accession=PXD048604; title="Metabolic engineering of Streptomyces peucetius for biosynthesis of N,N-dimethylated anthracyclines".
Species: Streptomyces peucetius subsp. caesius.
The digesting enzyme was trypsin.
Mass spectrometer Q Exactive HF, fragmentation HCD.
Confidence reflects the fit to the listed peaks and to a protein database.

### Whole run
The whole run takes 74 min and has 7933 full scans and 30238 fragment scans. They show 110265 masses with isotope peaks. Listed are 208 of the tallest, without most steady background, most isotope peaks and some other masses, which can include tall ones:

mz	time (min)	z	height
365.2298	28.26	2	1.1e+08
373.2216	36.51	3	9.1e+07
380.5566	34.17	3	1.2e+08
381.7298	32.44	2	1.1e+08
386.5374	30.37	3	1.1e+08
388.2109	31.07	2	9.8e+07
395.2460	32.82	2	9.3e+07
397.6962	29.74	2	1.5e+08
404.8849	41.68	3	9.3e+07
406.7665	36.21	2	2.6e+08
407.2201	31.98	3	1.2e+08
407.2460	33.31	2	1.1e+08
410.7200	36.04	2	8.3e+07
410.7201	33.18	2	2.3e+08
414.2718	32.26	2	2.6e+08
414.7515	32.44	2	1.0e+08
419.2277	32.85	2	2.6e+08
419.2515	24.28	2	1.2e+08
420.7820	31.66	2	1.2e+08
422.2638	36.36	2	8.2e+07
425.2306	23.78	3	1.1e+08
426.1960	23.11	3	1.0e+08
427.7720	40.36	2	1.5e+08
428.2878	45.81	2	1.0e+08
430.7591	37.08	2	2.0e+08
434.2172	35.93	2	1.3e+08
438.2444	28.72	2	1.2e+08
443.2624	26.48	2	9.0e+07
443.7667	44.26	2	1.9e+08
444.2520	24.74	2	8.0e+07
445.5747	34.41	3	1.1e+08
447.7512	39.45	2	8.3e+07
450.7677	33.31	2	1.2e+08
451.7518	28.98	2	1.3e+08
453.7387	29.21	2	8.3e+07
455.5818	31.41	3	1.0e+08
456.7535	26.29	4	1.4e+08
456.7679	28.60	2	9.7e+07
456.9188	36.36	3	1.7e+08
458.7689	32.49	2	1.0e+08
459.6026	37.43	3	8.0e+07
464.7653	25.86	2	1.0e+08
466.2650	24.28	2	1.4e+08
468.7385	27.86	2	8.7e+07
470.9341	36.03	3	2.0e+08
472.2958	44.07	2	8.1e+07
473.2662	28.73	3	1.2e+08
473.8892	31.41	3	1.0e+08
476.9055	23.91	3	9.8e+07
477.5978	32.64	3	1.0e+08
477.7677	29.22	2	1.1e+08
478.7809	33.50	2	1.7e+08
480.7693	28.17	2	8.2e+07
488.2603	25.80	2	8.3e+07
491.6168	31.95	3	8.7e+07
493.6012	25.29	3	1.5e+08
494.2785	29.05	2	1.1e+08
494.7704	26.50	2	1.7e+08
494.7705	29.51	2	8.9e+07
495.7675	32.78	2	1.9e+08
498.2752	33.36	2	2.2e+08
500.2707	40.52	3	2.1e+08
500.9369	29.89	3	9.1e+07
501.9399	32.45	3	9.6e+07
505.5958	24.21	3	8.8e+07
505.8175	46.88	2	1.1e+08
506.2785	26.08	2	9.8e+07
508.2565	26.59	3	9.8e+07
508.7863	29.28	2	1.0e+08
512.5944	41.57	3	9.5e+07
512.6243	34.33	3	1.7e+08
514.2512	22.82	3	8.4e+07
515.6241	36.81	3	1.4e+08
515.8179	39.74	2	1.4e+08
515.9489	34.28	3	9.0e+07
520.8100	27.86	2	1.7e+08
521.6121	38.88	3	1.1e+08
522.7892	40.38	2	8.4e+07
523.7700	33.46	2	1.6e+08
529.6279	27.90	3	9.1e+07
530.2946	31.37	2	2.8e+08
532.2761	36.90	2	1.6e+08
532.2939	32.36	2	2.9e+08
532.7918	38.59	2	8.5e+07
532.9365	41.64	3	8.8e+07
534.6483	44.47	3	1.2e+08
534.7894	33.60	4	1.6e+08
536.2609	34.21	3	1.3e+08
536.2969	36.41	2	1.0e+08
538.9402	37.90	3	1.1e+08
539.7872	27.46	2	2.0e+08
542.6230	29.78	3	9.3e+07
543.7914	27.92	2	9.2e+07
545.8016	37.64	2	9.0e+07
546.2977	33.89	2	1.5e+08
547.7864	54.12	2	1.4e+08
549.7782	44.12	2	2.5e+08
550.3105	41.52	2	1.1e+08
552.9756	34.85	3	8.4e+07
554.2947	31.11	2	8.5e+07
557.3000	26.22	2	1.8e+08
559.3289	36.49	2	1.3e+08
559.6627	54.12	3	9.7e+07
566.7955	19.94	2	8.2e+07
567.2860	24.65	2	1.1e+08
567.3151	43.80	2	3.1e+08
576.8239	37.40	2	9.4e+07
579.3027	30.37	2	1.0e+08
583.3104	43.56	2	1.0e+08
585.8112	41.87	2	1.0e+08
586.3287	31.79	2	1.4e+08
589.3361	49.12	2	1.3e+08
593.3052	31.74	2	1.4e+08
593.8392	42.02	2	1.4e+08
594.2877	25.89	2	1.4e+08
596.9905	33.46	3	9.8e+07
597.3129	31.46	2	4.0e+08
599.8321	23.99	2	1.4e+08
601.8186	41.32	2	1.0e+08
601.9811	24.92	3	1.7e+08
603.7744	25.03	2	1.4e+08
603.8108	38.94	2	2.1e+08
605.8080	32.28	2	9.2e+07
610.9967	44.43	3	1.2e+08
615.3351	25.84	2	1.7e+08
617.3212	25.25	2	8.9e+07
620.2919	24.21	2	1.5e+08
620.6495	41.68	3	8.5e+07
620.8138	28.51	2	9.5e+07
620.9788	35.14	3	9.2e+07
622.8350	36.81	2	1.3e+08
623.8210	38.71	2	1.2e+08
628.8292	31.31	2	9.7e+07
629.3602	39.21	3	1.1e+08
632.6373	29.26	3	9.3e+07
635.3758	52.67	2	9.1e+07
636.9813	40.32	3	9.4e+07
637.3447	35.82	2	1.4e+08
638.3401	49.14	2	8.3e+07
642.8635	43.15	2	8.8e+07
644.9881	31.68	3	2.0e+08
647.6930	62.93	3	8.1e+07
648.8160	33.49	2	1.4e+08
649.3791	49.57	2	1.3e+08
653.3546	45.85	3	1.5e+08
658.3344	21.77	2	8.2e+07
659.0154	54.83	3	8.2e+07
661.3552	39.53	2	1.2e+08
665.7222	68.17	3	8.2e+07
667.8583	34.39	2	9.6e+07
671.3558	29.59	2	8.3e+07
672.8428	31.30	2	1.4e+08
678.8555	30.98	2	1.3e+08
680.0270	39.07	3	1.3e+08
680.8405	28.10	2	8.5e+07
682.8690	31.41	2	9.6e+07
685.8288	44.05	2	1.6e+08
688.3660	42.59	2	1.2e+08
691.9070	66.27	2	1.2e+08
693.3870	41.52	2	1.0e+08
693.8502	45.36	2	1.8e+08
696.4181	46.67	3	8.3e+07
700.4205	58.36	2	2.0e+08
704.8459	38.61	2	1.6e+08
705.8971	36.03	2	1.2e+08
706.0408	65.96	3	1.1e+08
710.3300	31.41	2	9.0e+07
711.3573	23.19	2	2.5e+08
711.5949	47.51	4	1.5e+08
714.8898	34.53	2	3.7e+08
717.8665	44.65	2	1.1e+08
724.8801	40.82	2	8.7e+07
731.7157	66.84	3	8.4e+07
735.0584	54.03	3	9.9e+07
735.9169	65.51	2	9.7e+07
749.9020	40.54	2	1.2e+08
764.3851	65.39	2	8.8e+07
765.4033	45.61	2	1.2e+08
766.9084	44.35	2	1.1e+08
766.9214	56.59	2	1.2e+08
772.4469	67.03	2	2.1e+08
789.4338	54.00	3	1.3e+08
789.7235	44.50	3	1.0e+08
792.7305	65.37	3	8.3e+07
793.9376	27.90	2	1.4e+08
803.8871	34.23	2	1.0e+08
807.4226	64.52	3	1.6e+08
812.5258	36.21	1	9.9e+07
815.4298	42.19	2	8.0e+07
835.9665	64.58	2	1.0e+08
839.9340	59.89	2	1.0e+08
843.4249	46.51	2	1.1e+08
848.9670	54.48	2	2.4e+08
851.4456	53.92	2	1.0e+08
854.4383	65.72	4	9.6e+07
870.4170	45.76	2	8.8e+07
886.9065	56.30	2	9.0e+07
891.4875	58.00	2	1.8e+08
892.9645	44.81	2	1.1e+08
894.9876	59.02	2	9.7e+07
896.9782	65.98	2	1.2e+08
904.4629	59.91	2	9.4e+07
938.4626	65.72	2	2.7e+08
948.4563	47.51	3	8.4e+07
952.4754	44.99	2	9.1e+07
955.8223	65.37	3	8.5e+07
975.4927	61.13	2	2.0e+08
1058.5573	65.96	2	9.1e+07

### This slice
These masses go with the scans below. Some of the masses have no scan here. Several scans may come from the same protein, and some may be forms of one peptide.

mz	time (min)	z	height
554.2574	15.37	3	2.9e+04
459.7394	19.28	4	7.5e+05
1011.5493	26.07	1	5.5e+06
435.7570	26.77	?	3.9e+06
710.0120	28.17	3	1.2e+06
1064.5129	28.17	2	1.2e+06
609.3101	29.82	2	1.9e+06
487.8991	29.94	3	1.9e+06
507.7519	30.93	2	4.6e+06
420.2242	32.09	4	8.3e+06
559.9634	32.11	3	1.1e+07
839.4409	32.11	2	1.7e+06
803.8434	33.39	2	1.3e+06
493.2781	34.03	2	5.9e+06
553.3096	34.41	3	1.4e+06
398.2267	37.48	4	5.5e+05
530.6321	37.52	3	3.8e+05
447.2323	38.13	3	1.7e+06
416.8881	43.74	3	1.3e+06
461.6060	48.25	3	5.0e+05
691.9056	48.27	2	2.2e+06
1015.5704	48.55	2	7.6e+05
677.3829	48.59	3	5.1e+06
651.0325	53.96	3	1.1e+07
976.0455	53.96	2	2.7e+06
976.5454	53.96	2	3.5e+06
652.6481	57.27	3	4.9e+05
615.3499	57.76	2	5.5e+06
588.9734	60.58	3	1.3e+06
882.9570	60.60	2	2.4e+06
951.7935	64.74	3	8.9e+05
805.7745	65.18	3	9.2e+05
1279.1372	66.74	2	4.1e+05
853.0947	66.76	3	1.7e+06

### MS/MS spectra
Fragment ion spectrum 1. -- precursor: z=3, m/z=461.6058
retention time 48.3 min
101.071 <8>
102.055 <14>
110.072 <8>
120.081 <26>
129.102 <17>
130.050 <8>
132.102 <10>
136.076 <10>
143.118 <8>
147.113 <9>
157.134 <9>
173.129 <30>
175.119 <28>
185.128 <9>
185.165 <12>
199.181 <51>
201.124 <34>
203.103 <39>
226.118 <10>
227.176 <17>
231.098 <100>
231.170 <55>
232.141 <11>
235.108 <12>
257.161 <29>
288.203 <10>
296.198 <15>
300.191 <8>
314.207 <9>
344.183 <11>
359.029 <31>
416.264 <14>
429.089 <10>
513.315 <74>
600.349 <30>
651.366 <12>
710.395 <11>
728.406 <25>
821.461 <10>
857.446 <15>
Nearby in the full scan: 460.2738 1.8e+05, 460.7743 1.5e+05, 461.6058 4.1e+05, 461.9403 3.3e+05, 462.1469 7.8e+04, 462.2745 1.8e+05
Ion assignments:
immonium Q	101.071
immonium E	102.055
y1	175.119
a2	199.181
b2	227.176
y4²⁺	257.161
y2	288.203
b3-H2O	296.198
int(SLV)	300.191
b3	314.207
y3	416.264
y4	513.315
y5	600.349
y7-H2O	710.395
y7	728.406
y8	857.446
Assignment: LISLVEGASPQLR - 99%

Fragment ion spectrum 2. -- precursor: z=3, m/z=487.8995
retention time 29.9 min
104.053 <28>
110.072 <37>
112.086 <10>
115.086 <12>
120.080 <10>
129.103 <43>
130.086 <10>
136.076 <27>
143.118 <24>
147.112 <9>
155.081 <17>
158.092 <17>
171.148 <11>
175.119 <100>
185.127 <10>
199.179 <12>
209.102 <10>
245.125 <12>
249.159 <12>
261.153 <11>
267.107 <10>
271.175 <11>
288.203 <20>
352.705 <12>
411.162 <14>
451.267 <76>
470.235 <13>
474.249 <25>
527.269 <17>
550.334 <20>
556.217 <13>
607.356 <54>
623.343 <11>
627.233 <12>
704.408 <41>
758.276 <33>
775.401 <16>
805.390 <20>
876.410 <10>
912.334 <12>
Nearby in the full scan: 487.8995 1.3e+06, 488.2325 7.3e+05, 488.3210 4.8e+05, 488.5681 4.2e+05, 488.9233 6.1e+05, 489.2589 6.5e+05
Ion assignments:
immonium M	104.053
immonium H	110.072
immonium R-NH3	112.086
immonium Y	136.076
int(PG)	155.081
y1-NH3	158.092
y1	175.119
int(HA)	209.102
int(EH)	267.107
y2-NH3	271.175
y2	288.203
y6²⁺	352.705
int(HASD)	411.162
y3	451.267
y4	550.334
b5	556.217
y5	607.356
y6	704.408
b7	758.276
Assignment: MSEHASDPGVYIR - 99%

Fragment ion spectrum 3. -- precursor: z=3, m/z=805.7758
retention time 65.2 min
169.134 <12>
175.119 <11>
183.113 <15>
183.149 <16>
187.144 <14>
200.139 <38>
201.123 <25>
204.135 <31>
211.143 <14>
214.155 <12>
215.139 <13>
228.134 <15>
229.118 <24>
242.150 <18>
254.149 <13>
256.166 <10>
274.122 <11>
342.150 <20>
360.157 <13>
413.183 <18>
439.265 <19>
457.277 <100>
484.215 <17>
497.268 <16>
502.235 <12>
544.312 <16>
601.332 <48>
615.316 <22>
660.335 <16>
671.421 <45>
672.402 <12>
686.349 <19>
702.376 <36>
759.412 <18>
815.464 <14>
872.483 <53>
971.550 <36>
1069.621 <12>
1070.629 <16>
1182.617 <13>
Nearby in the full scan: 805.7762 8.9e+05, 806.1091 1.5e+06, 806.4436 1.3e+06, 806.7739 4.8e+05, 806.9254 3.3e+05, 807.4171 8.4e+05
Ion assignments:
int(PL-CO)	183.149
int(LT-CO)	187.144
a2	201.123
y2	204.135
int(PL)	211.143
int(LT)	215.139
b2	229.118
int(PGV)	254.149
int(AAL)	256.166
int(MAA)	274.122
b3-H2O	342.150
b3	360.157
b4-H2O	413.183
y5	457.277
b5-H2O	484.215
int(PLTGGA)	497.268
b5	502.235
y6	544.312
y7	601.332
b6	615.316
b7	686.349
y8	702.376
y9	815.464
y10	872.483
y11	971.550
y12	1070.629
b13	1182.617
Assignment: EVMAALAPLTGGAYVVGLTGSPGVGK - 99%

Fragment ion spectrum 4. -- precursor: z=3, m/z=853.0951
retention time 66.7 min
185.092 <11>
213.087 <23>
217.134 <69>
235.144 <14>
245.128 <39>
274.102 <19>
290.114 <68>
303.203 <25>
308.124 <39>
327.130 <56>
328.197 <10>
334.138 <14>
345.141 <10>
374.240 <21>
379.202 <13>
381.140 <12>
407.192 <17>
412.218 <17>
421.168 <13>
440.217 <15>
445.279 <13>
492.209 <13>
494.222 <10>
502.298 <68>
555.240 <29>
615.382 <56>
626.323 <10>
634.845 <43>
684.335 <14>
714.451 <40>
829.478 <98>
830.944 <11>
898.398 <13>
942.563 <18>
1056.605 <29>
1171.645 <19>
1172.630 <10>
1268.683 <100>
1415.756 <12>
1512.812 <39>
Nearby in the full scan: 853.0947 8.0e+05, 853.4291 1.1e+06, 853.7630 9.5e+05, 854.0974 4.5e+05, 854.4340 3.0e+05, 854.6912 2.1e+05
Ion assignments:
int(PD-CO)	185.092
int(PD)	213.087
int(FP-CO)	217.134
int(FP)	245.128
int(ASD)	274.102
b3-H2O	290.114
y3	303.203
b3	308.124
int(PDN)	327.130
int(DAF)	334.138
int(ASDA)	345.141
y4	374.240
b4	407.192
int(PDNI)	440.217
y5	445.279
y6	502.298
int(PDNID)	555.240
y7	615.382
y13²⁺	634.845
int(PFPDNI)	684.335
y8	714.451
y9	829.478
b9	898.398
y10	942.563
y11	1056.605
y13	1268.683
y14	1415.756
y15	1512.812
Assignment: GSYVASDAFFPFPDNIDVLGAAGVK - 99%

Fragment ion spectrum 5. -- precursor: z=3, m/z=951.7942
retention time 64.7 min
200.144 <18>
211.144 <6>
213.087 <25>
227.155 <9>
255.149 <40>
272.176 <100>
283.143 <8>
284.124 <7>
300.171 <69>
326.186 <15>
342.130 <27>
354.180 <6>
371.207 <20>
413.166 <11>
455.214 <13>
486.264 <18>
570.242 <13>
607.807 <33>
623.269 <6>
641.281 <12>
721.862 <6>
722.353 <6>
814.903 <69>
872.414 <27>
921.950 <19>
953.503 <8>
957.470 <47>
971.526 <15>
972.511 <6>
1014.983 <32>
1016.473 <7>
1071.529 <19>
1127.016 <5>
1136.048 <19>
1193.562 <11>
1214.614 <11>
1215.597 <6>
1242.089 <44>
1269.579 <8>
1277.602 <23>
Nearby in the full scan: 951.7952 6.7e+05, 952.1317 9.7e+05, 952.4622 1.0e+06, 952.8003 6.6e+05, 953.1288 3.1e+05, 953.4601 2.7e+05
Ion assignments:
int(PD)	213.087
a2	272.176
int(APD)	284.124
b2	300.171
int(PDE)	342.130
b3	371.207
int(APDE)	413.166
int(PDEL)	455.214
y9²⁺	486.264
int(PDELD)	570.242
y11²⁺	607.807
int(PDELDA)	641.281
y13²⁺	721.862
y14²⁺	814.903
y15²⁺	872.414
y16²⁺	921.950
y17²⁺	957.470
y9	971.526
y18²⁺	1014.983
y19²⁺	1071.529
y20²⁺	1136.048
y21²⁺	1193.562
y11	1214.614
b22-H2O²⁺	1215.597
y22²⁺	1242.089
y23²⁺	1277.602
Assignment: WLAPDELDAVDWLDQDRPAVAAC(+57.02)AR - 99%

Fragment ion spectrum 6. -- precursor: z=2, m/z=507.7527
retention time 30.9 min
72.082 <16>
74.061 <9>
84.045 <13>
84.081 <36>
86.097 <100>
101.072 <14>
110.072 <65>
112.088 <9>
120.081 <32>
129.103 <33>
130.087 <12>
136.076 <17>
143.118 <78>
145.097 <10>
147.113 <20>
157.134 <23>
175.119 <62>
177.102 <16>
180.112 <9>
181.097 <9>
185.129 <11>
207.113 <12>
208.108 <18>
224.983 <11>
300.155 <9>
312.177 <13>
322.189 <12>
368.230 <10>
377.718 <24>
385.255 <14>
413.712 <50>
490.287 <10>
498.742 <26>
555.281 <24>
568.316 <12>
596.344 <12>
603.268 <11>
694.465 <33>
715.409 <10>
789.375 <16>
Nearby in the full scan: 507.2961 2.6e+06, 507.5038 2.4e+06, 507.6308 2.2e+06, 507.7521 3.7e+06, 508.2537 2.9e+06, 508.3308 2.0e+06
Ion assignments:
immonium Q-NH3	84.045
a1	101.072
immonium H	110.072
immonium R-NH3	112.088
immonium F	120.081
y1	175.119
b2-H2O	208.108
y2	312.177
prec-H2O²⁺	498.742
y4	555.281
y6	789.375
Assignment: QPSFGWHR - 65%

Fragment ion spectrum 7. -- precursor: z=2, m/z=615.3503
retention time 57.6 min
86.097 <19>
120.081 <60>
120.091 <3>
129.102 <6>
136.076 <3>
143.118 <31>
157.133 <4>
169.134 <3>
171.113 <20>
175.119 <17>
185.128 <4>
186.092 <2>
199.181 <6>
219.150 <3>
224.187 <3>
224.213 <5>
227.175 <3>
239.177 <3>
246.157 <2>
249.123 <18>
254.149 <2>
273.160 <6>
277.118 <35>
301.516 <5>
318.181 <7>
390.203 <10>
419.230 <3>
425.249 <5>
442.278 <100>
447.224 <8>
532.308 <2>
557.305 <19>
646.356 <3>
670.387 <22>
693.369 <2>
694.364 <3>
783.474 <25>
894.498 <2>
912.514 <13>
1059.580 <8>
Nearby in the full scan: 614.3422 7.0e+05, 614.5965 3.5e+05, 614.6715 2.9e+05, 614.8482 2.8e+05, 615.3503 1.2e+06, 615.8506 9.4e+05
Ion assignments:
immonium L/I	86.097
immonium F	120.081
a2	143.118
b2	171.113
y1	175.119
int(LI-CO)	199.181
int(LI)	227.175
y2	246.157
int(FE-CO)	249.123
int(FE)	277.118
b3	318.181
int(FEL)	390.203
a4	419.230
y4-NH3	425.249
y4	442.278
b4	447.224
y5	557.305
y6	670.387
y7	783.474
y8-H2O	894.498
y8	912.514
y9	1059.580
Assignment: AVFELIDPVAR - 99%

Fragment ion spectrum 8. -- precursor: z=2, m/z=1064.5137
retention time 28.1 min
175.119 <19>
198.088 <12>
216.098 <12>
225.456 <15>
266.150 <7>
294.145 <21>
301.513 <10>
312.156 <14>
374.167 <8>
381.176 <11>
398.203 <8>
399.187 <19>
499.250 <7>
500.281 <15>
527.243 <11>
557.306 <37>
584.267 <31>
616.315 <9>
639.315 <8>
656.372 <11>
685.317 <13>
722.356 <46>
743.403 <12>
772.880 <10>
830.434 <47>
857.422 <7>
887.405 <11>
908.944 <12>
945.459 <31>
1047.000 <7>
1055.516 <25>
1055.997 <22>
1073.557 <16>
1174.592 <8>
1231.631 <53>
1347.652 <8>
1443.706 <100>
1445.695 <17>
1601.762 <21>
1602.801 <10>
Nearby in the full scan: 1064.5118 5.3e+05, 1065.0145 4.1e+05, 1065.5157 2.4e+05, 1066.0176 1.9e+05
Ion assignments:
y1	175.119
int(SQ-H2O)	198.088
int(SQ)	216.098
b3-H2O	294.145
b3	312.156
int(SQGT)	374.167
b4-H2O	381.176
b4	399.187
a5	499.250
y4	500.281
b5	527.243
y5	557.306
b6	584.267
y12²⁺	616.315
y6	656.372
b7	685.317
y14²⁺	722.356
y7	743.403
y15²⁺	772.880
y8	830.434
y18²⁺	908.944
y9	945.459
prec-NH3²⁺	1055.997
y10	1073.557
y12	1231.631
y14	1443.706
y16	1601.762
Assignment: (-17.03)-QTVSQGTPDGTKDSSVGPVER - 99%

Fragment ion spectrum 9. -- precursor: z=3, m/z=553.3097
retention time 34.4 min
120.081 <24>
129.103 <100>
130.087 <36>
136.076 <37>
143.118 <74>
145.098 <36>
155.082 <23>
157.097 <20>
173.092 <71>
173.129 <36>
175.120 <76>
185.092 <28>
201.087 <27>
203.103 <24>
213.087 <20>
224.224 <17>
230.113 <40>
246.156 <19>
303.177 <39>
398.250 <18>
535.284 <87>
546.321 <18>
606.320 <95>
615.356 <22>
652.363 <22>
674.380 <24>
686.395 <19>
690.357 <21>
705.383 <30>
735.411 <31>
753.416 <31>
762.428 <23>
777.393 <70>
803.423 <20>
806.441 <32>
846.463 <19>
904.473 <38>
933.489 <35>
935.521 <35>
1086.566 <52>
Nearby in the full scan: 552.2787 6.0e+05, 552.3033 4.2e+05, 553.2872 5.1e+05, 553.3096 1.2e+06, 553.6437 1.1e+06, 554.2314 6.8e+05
Ion assignments:
y1	175.120
int(AGT)	230.113
y5	535.284
y6	606.320
b6	652.363
y7	705.383
b7-H2O	735.411
b7	753.416
y8	806.441
b9-H2O	935.521
Assignment: KPDTPLTVTVAGTTTR - 90%

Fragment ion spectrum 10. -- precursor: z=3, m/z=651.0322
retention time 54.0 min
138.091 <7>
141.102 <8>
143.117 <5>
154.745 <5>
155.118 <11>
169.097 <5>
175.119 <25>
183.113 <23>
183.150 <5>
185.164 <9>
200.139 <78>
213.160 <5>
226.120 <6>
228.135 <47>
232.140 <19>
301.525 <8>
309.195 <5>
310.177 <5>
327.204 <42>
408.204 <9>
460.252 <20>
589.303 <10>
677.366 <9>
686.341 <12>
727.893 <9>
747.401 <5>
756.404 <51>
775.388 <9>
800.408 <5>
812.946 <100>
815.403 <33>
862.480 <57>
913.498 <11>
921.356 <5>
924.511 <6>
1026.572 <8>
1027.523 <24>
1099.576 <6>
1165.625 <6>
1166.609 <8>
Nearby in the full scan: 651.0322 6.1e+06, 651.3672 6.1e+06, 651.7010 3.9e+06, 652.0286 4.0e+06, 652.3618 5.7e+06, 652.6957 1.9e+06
Ion assignments:
y1	175.119
int(LV-CO)	185.164
a2	200.139
int(LV)	213.160
b2	228.135
b3-H2O	309.195
b3-NH3	310.177
b3	327.204
y4	460.252
y12²⁺	677.366
y6	686.341
y13²⁺	727.893
y14-H2O²⁺	747.401
y14²⁺	756.404
y15²⁺	812.946
y16²⁺	862.480
y9	1027.523
y10-H2O	1165.625
y10-NH3	1166.609
Assignment: NLVIGTGLRPLMPEGVER - 99%

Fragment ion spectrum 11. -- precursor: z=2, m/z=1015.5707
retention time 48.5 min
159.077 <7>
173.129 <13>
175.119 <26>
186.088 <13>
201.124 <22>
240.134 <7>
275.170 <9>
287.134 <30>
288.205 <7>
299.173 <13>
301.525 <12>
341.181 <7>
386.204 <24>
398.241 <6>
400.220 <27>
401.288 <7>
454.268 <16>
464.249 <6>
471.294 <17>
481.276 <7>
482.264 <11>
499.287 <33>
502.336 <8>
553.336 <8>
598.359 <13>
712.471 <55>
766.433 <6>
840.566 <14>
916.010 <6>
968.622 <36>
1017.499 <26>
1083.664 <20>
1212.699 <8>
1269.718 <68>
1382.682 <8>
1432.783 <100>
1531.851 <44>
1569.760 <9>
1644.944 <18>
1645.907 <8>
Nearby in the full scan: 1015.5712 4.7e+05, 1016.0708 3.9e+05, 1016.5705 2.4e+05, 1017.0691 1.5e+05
Ion assignments:
int(TG)	159.077
a2	173.129
y1	175.119
int(GQ)	186.088
b2	201.124
b3-H2O	240.134
int(TGQ)	287.134
y2	288.205
int(GQL)	299.173
b4	386.204
int(GQLV)	398.241
int(TGQL)	400.220
y3	401.288
a5	471.294
b5-H2O	481.276
b5-NH3	482.264
b5	499.287
y4	502.336
b6	598.359
y6	712.471
y13²⁺	766.433
y7	840.566
y8	968.622
y9	1083.664
y10	1212.699
y11	1269.718
y12	1432.783
y13	1531.851
y14	1644.944
Assignment: VTGQLVYGEDQKPLTLLR - 99%

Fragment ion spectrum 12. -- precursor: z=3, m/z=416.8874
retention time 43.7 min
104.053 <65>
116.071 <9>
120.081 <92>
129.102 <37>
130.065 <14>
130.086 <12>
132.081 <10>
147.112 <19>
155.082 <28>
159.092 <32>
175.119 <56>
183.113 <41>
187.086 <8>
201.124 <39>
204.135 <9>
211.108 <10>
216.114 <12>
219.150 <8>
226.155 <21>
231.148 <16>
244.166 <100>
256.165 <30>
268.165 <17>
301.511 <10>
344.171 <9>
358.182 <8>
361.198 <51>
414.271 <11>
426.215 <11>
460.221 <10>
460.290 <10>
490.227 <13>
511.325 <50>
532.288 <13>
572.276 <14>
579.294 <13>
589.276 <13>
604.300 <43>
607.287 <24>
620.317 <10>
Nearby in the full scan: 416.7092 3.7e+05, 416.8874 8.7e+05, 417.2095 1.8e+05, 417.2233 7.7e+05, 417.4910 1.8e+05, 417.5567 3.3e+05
Ion assignments:
immonium M	104.053
immonium F	120.081
y1-H2O	129.102
y1-NH3	130.086
y1	147.112
int(PG)	155.082
b2-NH3	183.113
y2-H2O	226.155
y2	244.166
y5²⁺	256.165
int(PGL)	268.165
y4	414.271
b4	460.221
y5	511.325
a5	579.294
b5-H2O	589.276
b5	607.287
Assignment: KAMEFMPGLPK - 99%

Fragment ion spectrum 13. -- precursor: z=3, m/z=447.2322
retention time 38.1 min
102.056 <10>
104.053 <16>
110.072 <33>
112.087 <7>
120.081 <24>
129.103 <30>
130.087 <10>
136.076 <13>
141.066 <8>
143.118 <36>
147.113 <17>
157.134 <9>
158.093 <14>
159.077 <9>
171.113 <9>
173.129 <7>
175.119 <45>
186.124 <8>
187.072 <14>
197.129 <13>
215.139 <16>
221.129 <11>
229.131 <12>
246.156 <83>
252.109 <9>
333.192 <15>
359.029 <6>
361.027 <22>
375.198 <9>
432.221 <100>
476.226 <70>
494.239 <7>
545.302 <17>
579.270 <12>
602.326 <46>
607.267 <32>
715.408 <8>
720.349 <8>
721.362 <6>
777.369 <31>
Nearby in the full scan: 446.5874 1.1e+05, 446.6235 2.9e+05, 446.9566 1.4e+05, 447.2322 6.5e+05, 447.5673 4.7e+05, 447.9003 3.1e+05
Ion assignments:
a1	102.056
immonium M	104.053
immonium H	110.072
immonium R-NH3	112.087
int(LG-CO)	143.118
y1-NH3	158.093
int(GE-CO)	159.077
int(LG)	171.113
y1	175.119
int(GE)	187.072
a2	215.139
y2-NH3	229.131
y2	246.156
int(NH)	252.109
y3	375.198
y4	432.221
b4-H2O	476.226
b4	494.239
y5	545.302
y6	602.326
b5-H2O	607.267
y7	715.408
b6-H2O	720.349
b7-H2O	777.369
Assignment: ELNHMLGLGEAR - 99%

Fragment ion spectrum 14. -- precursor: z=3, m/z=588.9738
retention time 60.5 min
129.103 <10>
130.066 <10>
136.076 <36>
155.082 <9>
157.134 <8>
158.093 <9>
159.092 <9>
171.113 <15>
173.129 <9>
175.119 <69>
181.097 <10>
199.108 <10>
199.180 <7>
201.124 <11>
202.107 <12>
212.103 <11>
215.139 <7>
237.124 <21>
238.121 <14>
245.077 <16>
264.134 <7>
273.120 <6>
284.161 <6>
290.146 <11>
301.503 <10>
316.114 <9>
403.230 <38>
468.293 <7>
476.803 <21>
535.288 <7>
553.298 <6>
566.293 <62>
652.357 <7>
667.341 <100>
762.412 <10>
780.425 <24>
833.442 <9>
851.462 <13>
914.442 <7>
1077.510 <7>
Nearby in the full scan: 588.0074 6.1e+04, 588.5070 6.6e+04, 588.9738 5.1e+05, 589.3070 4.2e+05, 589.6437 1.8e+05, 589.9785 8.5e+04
Ion assignments:
immonium Y	136.076
int(GP)	155.082
y1-NH3	158.093
b2	171.113
int(TV-CO)	173.129
y1	175.119
int(PT-H2O)	181.097
int(PT)	199.108
int(TV)	201.124
int(LT)	215.139
int(DE)	245.077
y2-NH3	273.120
y2	290.146
int(DEA)	316.114
y3	403.230
b6-H2O	553.298
y4	566.293
y5	667.341
y6-H2O	762.412
y6	780.425
y7	851.462
b9	914.442
Assignment: LGPTTTVDEALTYIDR - 99%

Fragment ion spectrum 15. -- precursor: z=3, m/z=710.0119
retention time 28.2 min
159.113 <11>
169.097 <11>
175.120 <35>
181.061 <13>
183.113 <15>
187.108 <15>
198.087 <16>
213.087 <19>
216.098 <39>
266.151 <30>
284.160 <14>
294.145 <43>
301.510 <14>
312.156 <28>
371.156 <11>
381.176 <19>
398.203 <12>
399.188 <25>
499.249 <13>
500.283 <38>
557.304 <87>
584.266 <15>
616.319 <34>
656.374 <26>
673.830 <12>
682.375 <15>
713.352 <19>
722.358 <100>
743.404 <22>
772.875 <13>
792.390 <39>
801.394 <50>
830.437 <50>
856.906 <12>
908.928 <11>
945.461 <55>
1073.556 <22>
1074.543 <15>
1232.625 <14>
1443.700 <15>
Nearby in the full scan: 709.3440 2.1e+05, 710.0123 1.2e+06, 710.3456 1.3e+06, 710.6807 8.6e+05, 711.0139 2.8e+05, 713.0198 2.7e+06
Same neutral mass as scan 8, at another charge and at about the same time. Recurring here: scan 8's y8, y9, y10, y12²⁺, y14, y14²⁺, y15²⁺ and y18²⁺.
Ion assignments:
int(VS-CO)	159.113
int(VS-H2O)	169.097
y1	175.120
int(VS)	187.108
int(SQ-H2O)	198.087
b2	213.087
int(SQ)	216.098
a3	284.160
b3-H2O	294.145
b3	312.156
int(GTPD)	371.156
b4-H2O	381.176
b4	399.188
int(PDGTK)	499.249
y4	500.283
y5	557.304
b6	584.266
y12²⁺	616.319
y6	656.374
y13²⁺	673.830
y14-H2O²⁺	713.352
y14²⁺	722.358
y7	743.404
y15²⁺	772.875
y16-H2O²⁺	792.390
y16²⁺	801.394
y8	830.437
y17-NH3²⁺	856.906
y18²⁺	908.928
y9	945.461
y10	1073.556
y14	1443.700
Assignment: (-17.03)-QTVSQGTPDGTKDSSVGPVER - 99%

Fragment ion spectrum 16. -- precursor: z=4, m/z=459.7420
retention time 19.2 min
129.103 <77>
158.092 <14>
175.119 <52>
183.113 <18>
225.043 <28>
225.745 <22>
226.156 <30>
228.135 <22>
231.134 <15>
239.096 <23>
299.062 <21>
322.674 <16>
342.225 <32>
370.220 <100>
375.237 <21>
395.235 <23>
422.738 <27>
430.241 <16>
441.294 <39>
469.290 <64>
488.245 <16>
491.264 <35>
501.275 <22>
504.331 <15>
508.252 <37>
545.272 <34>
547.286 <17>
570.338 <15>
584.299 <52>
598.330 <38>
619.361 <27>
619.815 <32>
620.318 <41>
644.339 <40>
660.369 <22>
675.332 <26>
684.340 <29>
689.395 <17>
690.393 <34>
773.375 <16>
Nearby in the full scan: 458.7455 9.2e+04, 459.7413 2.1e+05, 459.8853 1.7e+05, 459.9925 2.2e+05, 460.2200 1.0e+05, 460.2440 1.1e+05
Ion assignments:
y1-NH3	158.092
y1	175.119
y5²⁺	322.674
a4	342.225
b4	370.220
y7²⁺	422.738
a5	441.294
b5	469.290
y4	488.245
y8²⁺	491.264
a6	570.338
y10²⁺	584.299
b6	598.330
y11²⁺	619.815
y11²⁺ 13C	620.318
y5	644.339
y12-H2O²⁺	675.332
y12²⁺	684.340
Assignment: RAAAVEAGEHVTRPSER - 99%

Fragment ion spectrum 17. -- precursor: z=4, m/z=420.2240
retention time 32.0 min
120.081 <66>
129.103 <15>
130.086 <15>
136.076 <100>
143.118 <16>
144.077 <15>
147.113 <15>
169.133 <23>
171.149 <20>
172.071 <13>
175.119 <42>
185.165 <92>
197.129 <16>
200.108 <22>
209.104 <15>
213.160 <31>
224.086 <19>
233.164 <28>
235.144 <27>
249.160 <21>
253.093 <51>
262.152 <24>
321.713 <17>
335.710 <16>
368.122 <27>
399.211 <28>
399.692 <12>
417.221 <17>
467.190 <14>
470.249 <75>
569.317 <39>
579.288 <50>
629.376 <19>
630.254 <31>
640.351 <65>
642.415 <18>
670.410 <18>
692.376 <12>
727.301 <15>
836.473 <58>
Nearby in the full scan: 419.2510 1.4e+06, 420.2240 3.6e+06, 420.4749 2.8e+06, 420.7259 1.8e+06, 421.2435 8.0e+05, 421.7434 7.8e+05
Ion assignments:
immonium Y	136.076
int(PV-CO)	169.133
y1	175.119
a2	185.165
int(PV)	197.129
y3²⁺	200.108
int(AH)	209.104
b2	213.160
int(DH)	253.093
y2	262.152
int(DHD)	368.122
y3	399.211
int(VDHD)	467.190
y4	470.249
y5	569.317
y6	640.351
y8	836.473
Assignment: VLYVDHDPVAVAHSR - 99%

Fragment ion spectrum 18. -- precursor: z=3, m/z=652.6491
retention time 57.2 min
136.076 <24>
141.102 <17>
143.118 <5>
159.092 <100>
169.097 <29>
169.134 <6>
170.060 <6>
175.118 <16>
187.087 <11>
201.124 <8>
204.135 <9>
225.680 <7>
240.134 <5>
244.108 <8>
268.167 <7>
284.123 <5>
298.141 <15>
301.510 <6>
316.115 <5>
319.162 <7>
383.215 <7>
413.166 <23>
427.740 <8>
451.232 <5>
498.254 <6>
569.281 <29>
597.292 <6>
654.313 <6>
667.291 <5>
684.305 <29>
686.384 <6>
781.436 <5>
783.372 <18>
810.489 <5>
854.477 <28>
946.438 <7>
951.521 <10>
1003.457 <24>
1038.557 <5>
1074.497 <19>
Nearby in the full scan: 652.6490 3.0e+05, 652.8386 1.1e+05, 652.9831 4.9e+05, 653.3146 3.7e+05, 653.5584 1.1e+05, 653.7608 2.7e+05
Ion assignments:
immonium Y	136.076
int(PA-CO)	141.102
a2	143.118
immonium W	159.092
int(PA)	169.097
y1	175.118
int(GW)	244.108
int(PAE)	298.141
int(AED)	316.115
y3	383.215
int(PAED)	413.166
y5	569.281
y6	684.305
y7	783.372
y8	946.438
y9	1003.457
y10	1074.497
Assignment: LGWPAEDLAGYVDGEAHR - 99%

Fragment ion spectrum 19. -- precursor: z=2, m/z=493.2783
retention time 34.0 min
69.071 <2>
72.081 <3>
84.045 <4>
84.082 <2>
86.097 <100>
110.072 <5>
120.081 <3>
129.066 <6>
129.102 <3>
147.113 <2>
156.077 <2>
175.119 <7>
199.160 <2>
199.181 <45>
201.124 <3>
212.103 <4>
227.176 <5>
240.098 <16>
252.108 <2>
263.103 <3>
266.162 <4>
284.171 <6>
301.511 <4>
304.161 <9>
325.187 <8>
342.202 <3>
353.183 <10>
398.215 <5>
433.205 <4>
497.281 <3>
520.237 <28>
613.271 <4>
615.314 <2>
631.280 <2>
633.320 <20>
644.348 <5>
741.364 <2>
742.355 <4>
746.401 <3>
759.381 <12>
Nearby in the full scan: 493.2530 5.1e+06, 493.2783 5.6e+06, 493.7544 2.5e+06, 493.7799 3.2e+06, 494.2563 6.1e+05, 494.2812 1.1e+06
Ion assignments:
immonium V	72.081
immonium K-NH3	84.082
immonium L/I	86.097
immonium H	110.072
immonium F	120.081
y1-H2O	129.102
y1	147.113
a2	199.181
b2	227.176
int(NH)	252.108
int(DF)	263.103
y2-H2O	266.162
y2	284.171
b3	342.202
y3	398.215
y4	497.281
y5	644.348
y6-H2O	741.364
y6-NH3	742.355
y6	759.381
Assignment: LIDFVNHK - 99%

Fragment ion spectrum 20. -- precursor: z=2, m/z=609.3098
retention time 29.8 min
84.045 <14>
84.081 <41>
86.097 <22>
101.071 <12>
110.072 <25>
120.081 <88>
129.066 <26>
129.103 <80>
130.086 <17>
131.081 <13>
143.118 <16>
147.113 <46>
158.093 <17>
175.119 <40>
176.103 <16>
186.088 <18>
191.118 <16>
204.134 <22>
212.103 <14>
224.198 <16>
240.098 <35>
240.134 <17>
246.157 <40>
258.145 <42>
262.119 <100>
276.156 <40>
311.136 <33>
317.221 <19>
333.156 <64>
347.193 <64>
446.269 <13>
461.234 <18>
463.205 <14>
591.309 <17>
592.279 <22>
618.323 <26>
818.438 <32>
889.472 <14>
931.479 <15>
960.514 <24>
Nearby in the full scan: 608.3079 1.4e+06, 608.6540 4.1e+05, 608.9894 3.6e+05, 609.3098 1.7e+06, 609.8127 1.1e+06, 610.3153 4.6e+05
Ion assignments:
immonium E-H2O	84.045
immonium L/I	86.097
immonium Q	101.071
y1-NH3	158.093
y1	175.119
b2-H2O	240.098
b3-H2O	311.136
y5	618.323
y7	818.438
y8	889.472
y9	960.514
Assignment: EQAASLSDQLR - 99%

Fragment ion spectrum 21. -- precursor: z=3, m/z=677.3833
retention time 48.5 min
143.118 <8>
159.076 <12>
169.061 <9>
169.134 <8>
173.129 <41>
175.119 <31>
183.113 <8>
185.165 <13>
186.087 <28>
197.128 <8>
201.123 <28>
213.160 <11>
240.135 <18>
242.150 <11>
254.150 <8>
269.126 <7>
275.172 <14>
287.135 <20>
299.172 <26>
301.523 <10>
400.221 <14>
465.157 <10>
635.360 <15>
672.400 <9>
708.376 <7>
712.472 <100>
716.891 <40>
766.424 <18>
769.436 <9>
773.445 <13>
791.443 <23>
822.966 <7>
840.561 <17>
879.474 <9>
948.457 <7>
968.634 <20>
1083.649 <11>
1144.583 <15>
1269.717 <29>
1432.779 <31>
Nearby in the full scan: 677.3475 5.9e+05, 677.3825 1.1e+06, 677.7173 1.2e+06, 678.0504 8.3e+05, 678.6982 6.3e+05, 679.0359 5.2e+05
The same neutral mass as scan 11, at another charge and at about the same time. Recurring here: that scan's y1, y6, y7, y8, y9, y11, y12 and y13²⁺.
Ion assignments:
int(TG)	159.076
a2	173.129
y1	175.119
b2-H2O	183.113
int(LV-CO)	185.165
int(GQ)	186.087
b2	201.123
int(LV)	213.160
b3-H2O	240.135
int(QL)	242.150
int(TGQ-H2O)	269.126
int(TGQ)	287.135
int(GQL)	299.172
int(TGQL)	400.221
y11²⁺	635.360
y12-NH3²⁺	708.376
y6	712.472
y12²⁺	716.891
y13²⁺	766.424
y14²⁺	822.966
y7	840.561
y8	968.634
y9	1083.649
y11	1269.717
y12	1432.779
Assignment: VTGQLVYGEDQKPLTLLR - 99%

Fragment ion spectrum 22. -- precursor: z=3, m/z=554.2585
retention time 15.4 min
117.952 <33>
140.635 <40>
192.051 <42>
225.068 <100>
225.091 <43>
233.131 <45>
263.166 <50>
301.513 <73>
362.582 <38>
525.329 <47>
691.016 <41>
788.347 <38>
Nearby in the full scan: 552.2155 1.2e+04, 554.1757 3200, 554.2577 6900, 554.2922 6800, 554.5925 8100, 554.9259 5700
Ion assignments:
a2	233.131
y4²⁺	263.166
y4	525.329
Assignment: PYDENQHHDPRPR - 35%

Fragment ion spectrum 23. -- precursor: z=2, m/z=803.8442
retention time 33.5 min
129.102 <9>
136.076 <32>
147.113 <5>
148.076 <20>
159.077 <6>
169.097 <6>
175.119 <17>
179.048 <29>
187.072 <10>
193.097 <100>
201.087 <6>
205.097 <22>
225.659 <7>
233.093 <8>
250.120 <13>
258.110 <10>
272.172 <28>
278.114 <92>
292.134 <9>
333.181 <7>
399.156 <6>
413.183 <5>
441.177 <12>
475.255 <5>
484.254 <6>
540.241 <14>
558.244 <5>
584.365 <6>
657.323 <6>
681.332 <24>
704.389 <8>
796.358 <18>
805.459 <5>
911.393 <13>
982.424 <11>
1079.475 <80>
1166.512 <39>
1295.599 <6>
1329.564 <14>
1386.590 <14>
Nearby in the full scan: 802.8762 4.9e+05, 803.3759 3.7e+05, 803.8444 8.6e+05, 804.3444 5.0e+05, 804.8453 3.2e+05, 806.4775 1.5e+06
Ion assignments:
immonium Y	136.076
int(AD-CO)	159.077
int(PA)	169.097
y1	175.119
int(AD)	187.072
a1	193.097
a2	250.120
b2	278.114
a3	413.183
b3	441.177
y10²⁺	540.241
y6	681.332
y7	796.358
y8	911.393
y9	982.424
y10	1079.475
y11	1166.512
y12	1329.564
y13	1386.590
Assignment: (+57.02)-YGYSPADDSSFANR - 85%

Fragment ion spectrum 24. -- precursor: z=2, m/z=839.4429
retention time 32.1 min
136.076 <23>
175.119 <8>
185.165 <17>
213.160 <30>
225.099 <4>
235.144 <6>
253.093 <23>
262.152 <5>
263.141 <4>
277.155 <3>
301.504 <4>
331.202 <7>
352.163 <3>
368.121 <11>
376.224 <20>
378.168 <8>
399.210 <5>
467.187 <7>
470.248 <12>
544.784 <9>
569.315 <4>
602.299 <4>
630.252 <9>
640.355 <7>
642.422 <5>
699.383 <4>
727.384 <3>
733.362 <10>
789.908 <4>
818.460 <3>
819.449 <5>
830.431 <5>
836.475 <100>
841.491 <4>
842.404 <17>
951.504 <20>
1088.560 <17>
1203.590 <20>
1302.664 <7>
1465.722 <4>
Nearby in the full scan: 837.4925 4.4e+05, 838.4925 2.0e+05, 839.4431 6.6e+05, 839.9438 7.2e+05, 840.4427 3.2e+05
The same neutral mass as scan 17, at another charge and at about the same time. Shared peaks include that scan's b2, y1, y2, y3, y4, y5, y6 and y8.
Ion assignments:
immonium Y	136.076
y1	175.119
a2	185.165
b2	213.160
int(HS)	225.099
int(YV-CO)	235.144
int(DH)	253.093
y2	262.152
int(YV)	263.141
int(LY)	277.155
int(VDH)	352.163
int(DHD)	368.121
b3	376.224
int(YVD)	378.168
y3	399.210
int(VDHD)	467.187
y4	470.248
y10²⁺	544.784
y5	569.315
y11²⁺	602.299
y6	640.355
a6	699.383
b6	727.384
y13²⁺	733.362
y14²⁺	789.908
y8-H2O	818.460
y8-NH3	819.449
prec-H2O²⁺	830.431
y8	836.475
b7	842.404
y9	951.504
y10	1088.560
y11	1203.590
y12	1302.664
y13	1465.722
Assignment: VLYVDHDPVAVAHSR - 99%

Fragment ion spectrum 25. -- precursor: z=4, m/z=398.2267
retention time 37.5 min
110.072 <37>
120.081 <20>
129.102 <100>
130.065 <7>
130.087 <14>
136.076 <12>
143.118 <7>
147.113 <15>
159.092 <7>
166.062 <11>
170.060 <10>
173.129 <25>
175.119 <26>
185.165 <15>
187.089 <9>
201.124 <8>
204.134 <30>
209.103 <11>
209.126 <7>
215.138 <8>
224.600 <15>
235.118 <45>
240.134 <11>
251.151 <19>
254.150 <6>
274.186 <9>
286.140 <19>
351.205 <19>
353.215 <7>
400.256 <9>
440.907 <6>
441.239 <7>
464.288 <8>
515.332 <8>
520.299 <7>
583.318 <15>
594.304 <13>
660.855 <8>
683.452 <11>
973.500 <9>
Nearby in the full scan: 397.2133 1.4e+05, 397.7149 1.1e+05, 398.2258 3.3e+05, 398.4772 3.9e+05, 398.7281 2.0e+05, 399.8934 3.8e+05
Ion assignments:
immonium H	110.072
immonium F	120.081
y1-H2O	129.102
y1-NH3	130.087
a2	143.118
y1	147.113
y2	204.134
int(GVP)	254.150
y3	351.205
y11³⁺	440.907
y11³⁺ 13C	441.239
y4	464.288
y11²⁺	660.855
y8	973.500
Assignment: IGVPHLHDEKIFGK - 90%

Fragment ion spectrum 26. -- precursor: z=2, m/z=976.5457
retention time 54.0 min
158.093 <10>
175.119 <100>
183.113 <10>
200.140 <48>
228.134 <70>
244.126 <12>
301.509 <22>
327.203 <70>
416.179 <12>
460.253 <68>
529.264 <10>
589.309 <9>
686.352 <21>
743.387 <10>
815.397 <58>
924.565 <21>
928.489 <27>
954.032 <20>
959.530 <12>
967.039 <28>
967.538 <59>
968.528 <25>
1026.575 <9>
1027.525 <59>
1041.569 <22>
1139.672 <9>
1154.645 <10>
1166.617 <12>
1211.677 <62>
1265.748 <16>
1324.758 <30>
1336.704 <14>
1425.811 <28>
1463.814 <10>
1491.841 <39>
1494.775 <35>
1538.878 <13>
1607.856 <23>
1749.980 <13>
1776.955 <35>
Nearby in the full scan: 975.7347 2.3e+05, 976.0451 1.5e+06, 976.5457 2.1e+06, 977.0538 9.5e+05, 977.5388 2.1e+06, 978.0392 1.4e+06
Ion assignments:
y1-NH3	158.093
y1	175.119
a2	200.140
b2	228.134
b3	327.203
y4	460.253
y6	686.352
b9	924.565
prec-H2O²⁺	967.039
prec-NH3²⁺	967.538
y9	1027.525
b12	1265.748
y12-NH3	1336.704
b14	1491.841
y14-NH3	1494.775
y15-NH3	1607.856
b17	1776.955
Assignment: NLVIGTGLRPLMPEGVER as its M+1 isotope - 90%

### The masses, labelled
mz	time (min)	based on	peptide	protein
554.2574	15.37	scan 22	PYDENQHHDPRPR (only a guess)	-
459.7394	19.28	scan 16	RAAAVEAGEHVTRPSER	uroporphyrinogen-III C-methyltransferase (A0ABY6I9I9)
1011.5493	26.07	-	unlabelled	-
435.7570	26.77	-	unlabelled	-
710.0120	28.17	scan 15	(-17.03)-QTVSQGTPDGTKDSSVGPVER	-
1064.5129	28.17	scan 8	(-17.03)-QTVSQGTPDGTKDSSVGPVER	-
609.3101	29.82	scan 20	EQAASLSDQLR	uroporphyrinogen-III C-methyltransferase (A0ABY6I9I9)
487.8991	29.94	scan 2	MSEHASDPGVYIR	meaB
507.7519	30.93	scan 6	QPSFGWHR (uncertain)	L-lysine N6-monooxygenase MbtG (A0ABY6IHN3), if the peptide is right
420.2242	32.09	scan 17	VLYVDHDPVAVAHSR	SAM-dependent methyltransferase (A0ABY6IJR4)
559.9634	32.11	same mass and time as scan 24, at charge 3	VLYVDHDPVAVAHSR	SAM-dependent methyltransferase (A0ABY6IJR4)
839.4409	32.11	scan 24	VLYVDHDPVAVAHSR	SAM-dependent methyltransferase (A0ABY6IJR4)
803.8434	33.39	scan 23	(+57.02)-YGYSPADDSSFANR	L-lysine N6-monooxygenase MbtG (A0ABY6IHN3)
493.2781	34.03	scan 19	LIDFVNHK	L-lysine N6-monooxygenase MbtG (A0ABY6IHN3)
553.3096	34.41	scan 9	KPDTPLTVTVAGTTTR	uroporphyrinogen-III C-methyltransferase (A0ABY6I9I9)
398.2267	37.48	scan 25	IGVPHLHDEKIFGK	-
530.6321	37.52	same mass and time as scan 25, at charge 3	IGVPHLHDEKIFGK	-
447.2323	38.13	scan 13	ELNHMLGLGEAR	meaB
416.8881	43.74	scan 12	KAMEFMPGLPK	SAM-dependent methyltransferase (A0ABY6IJR4)
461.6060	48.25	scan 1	LISLVEGASPQLR	meaB
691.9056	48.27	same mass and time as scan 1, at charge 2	LISLVEGASPQLR	meaB
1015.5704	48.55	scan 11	VTGQLVYGEDQKPLTLLR	-
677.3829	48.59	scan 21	VTGQLVYGEDQKPLTLLR	-
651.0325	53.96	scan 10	NLVIGTGLRPLMPEGVER	L-lysine N6-monooxygenase MbtG (A0ABY6IHN3)
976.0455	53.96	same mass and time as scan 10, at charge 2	NLVIGTGLRPLMPEGVER	L-lysine N6-monooxygenase MbtG (A0ABY6IHN3)
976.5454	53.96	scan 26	NLVIGTGLRPLMPEGVER as its M+1 isotope	L-lysine N6-monooxygenase MbtG (A0ABY6IHN3)
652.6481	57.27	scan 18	LGWPAEDLAGYVDGEAHR	-
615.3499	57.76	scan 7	AVFELIDPVAR	-
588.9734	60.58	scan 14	LGPTTTVDEALTYIDR	-
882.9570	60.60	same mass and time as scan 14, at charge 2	LGPTTTVDEALTYIDR	-
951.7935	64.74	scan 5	WLAPDELDAVDWLDQDRPAVAAC(+57.02)AR	-
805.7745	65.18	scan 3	EVMAALAPLTGGAYVVGLTGSPGVGK	meaB
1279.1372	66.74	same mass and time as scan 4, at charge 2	GSYVASDAFFPFPDNIDVLGAAGVK	-
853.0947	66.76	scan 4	GSYVASDAFFPFPDNIDVLGAAGVK	-

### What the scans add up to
- Scans 1, 2, 3 and 13: 4 peptides of Methylmalonyl Co-A mutase-associated GTPase MeaB (meaB, A0ABY6II47). These scans cover residues 22-60, 101-113 and 206-217 of its 318 residues.
- Scans 9, 16 and 20: 3 peptides of uroporphyrinogen-III C-methyltransferase (OGH68_20800, A0ABY6I9I9). These scans cover residues 202-217, 283-293 and 528-544 of its 555 residues.
- Scans 10, 19, 23 and 26: 3 peptides of L-lysine N6-monooxygenase MbtG (OGH68_30805, A0ABY6IHN3). These scans cover residues 98-105, 167-184 and 241-254 of its 450 residues. Scan 6 may belong here too.
- Scans 12, 17 and 24: 2 peptides of SAM-dependent methyltransferase (OGH68_33730, A0ABY6IJR4). These scans cover residues 41-51 and 101-115 of its 269 residues.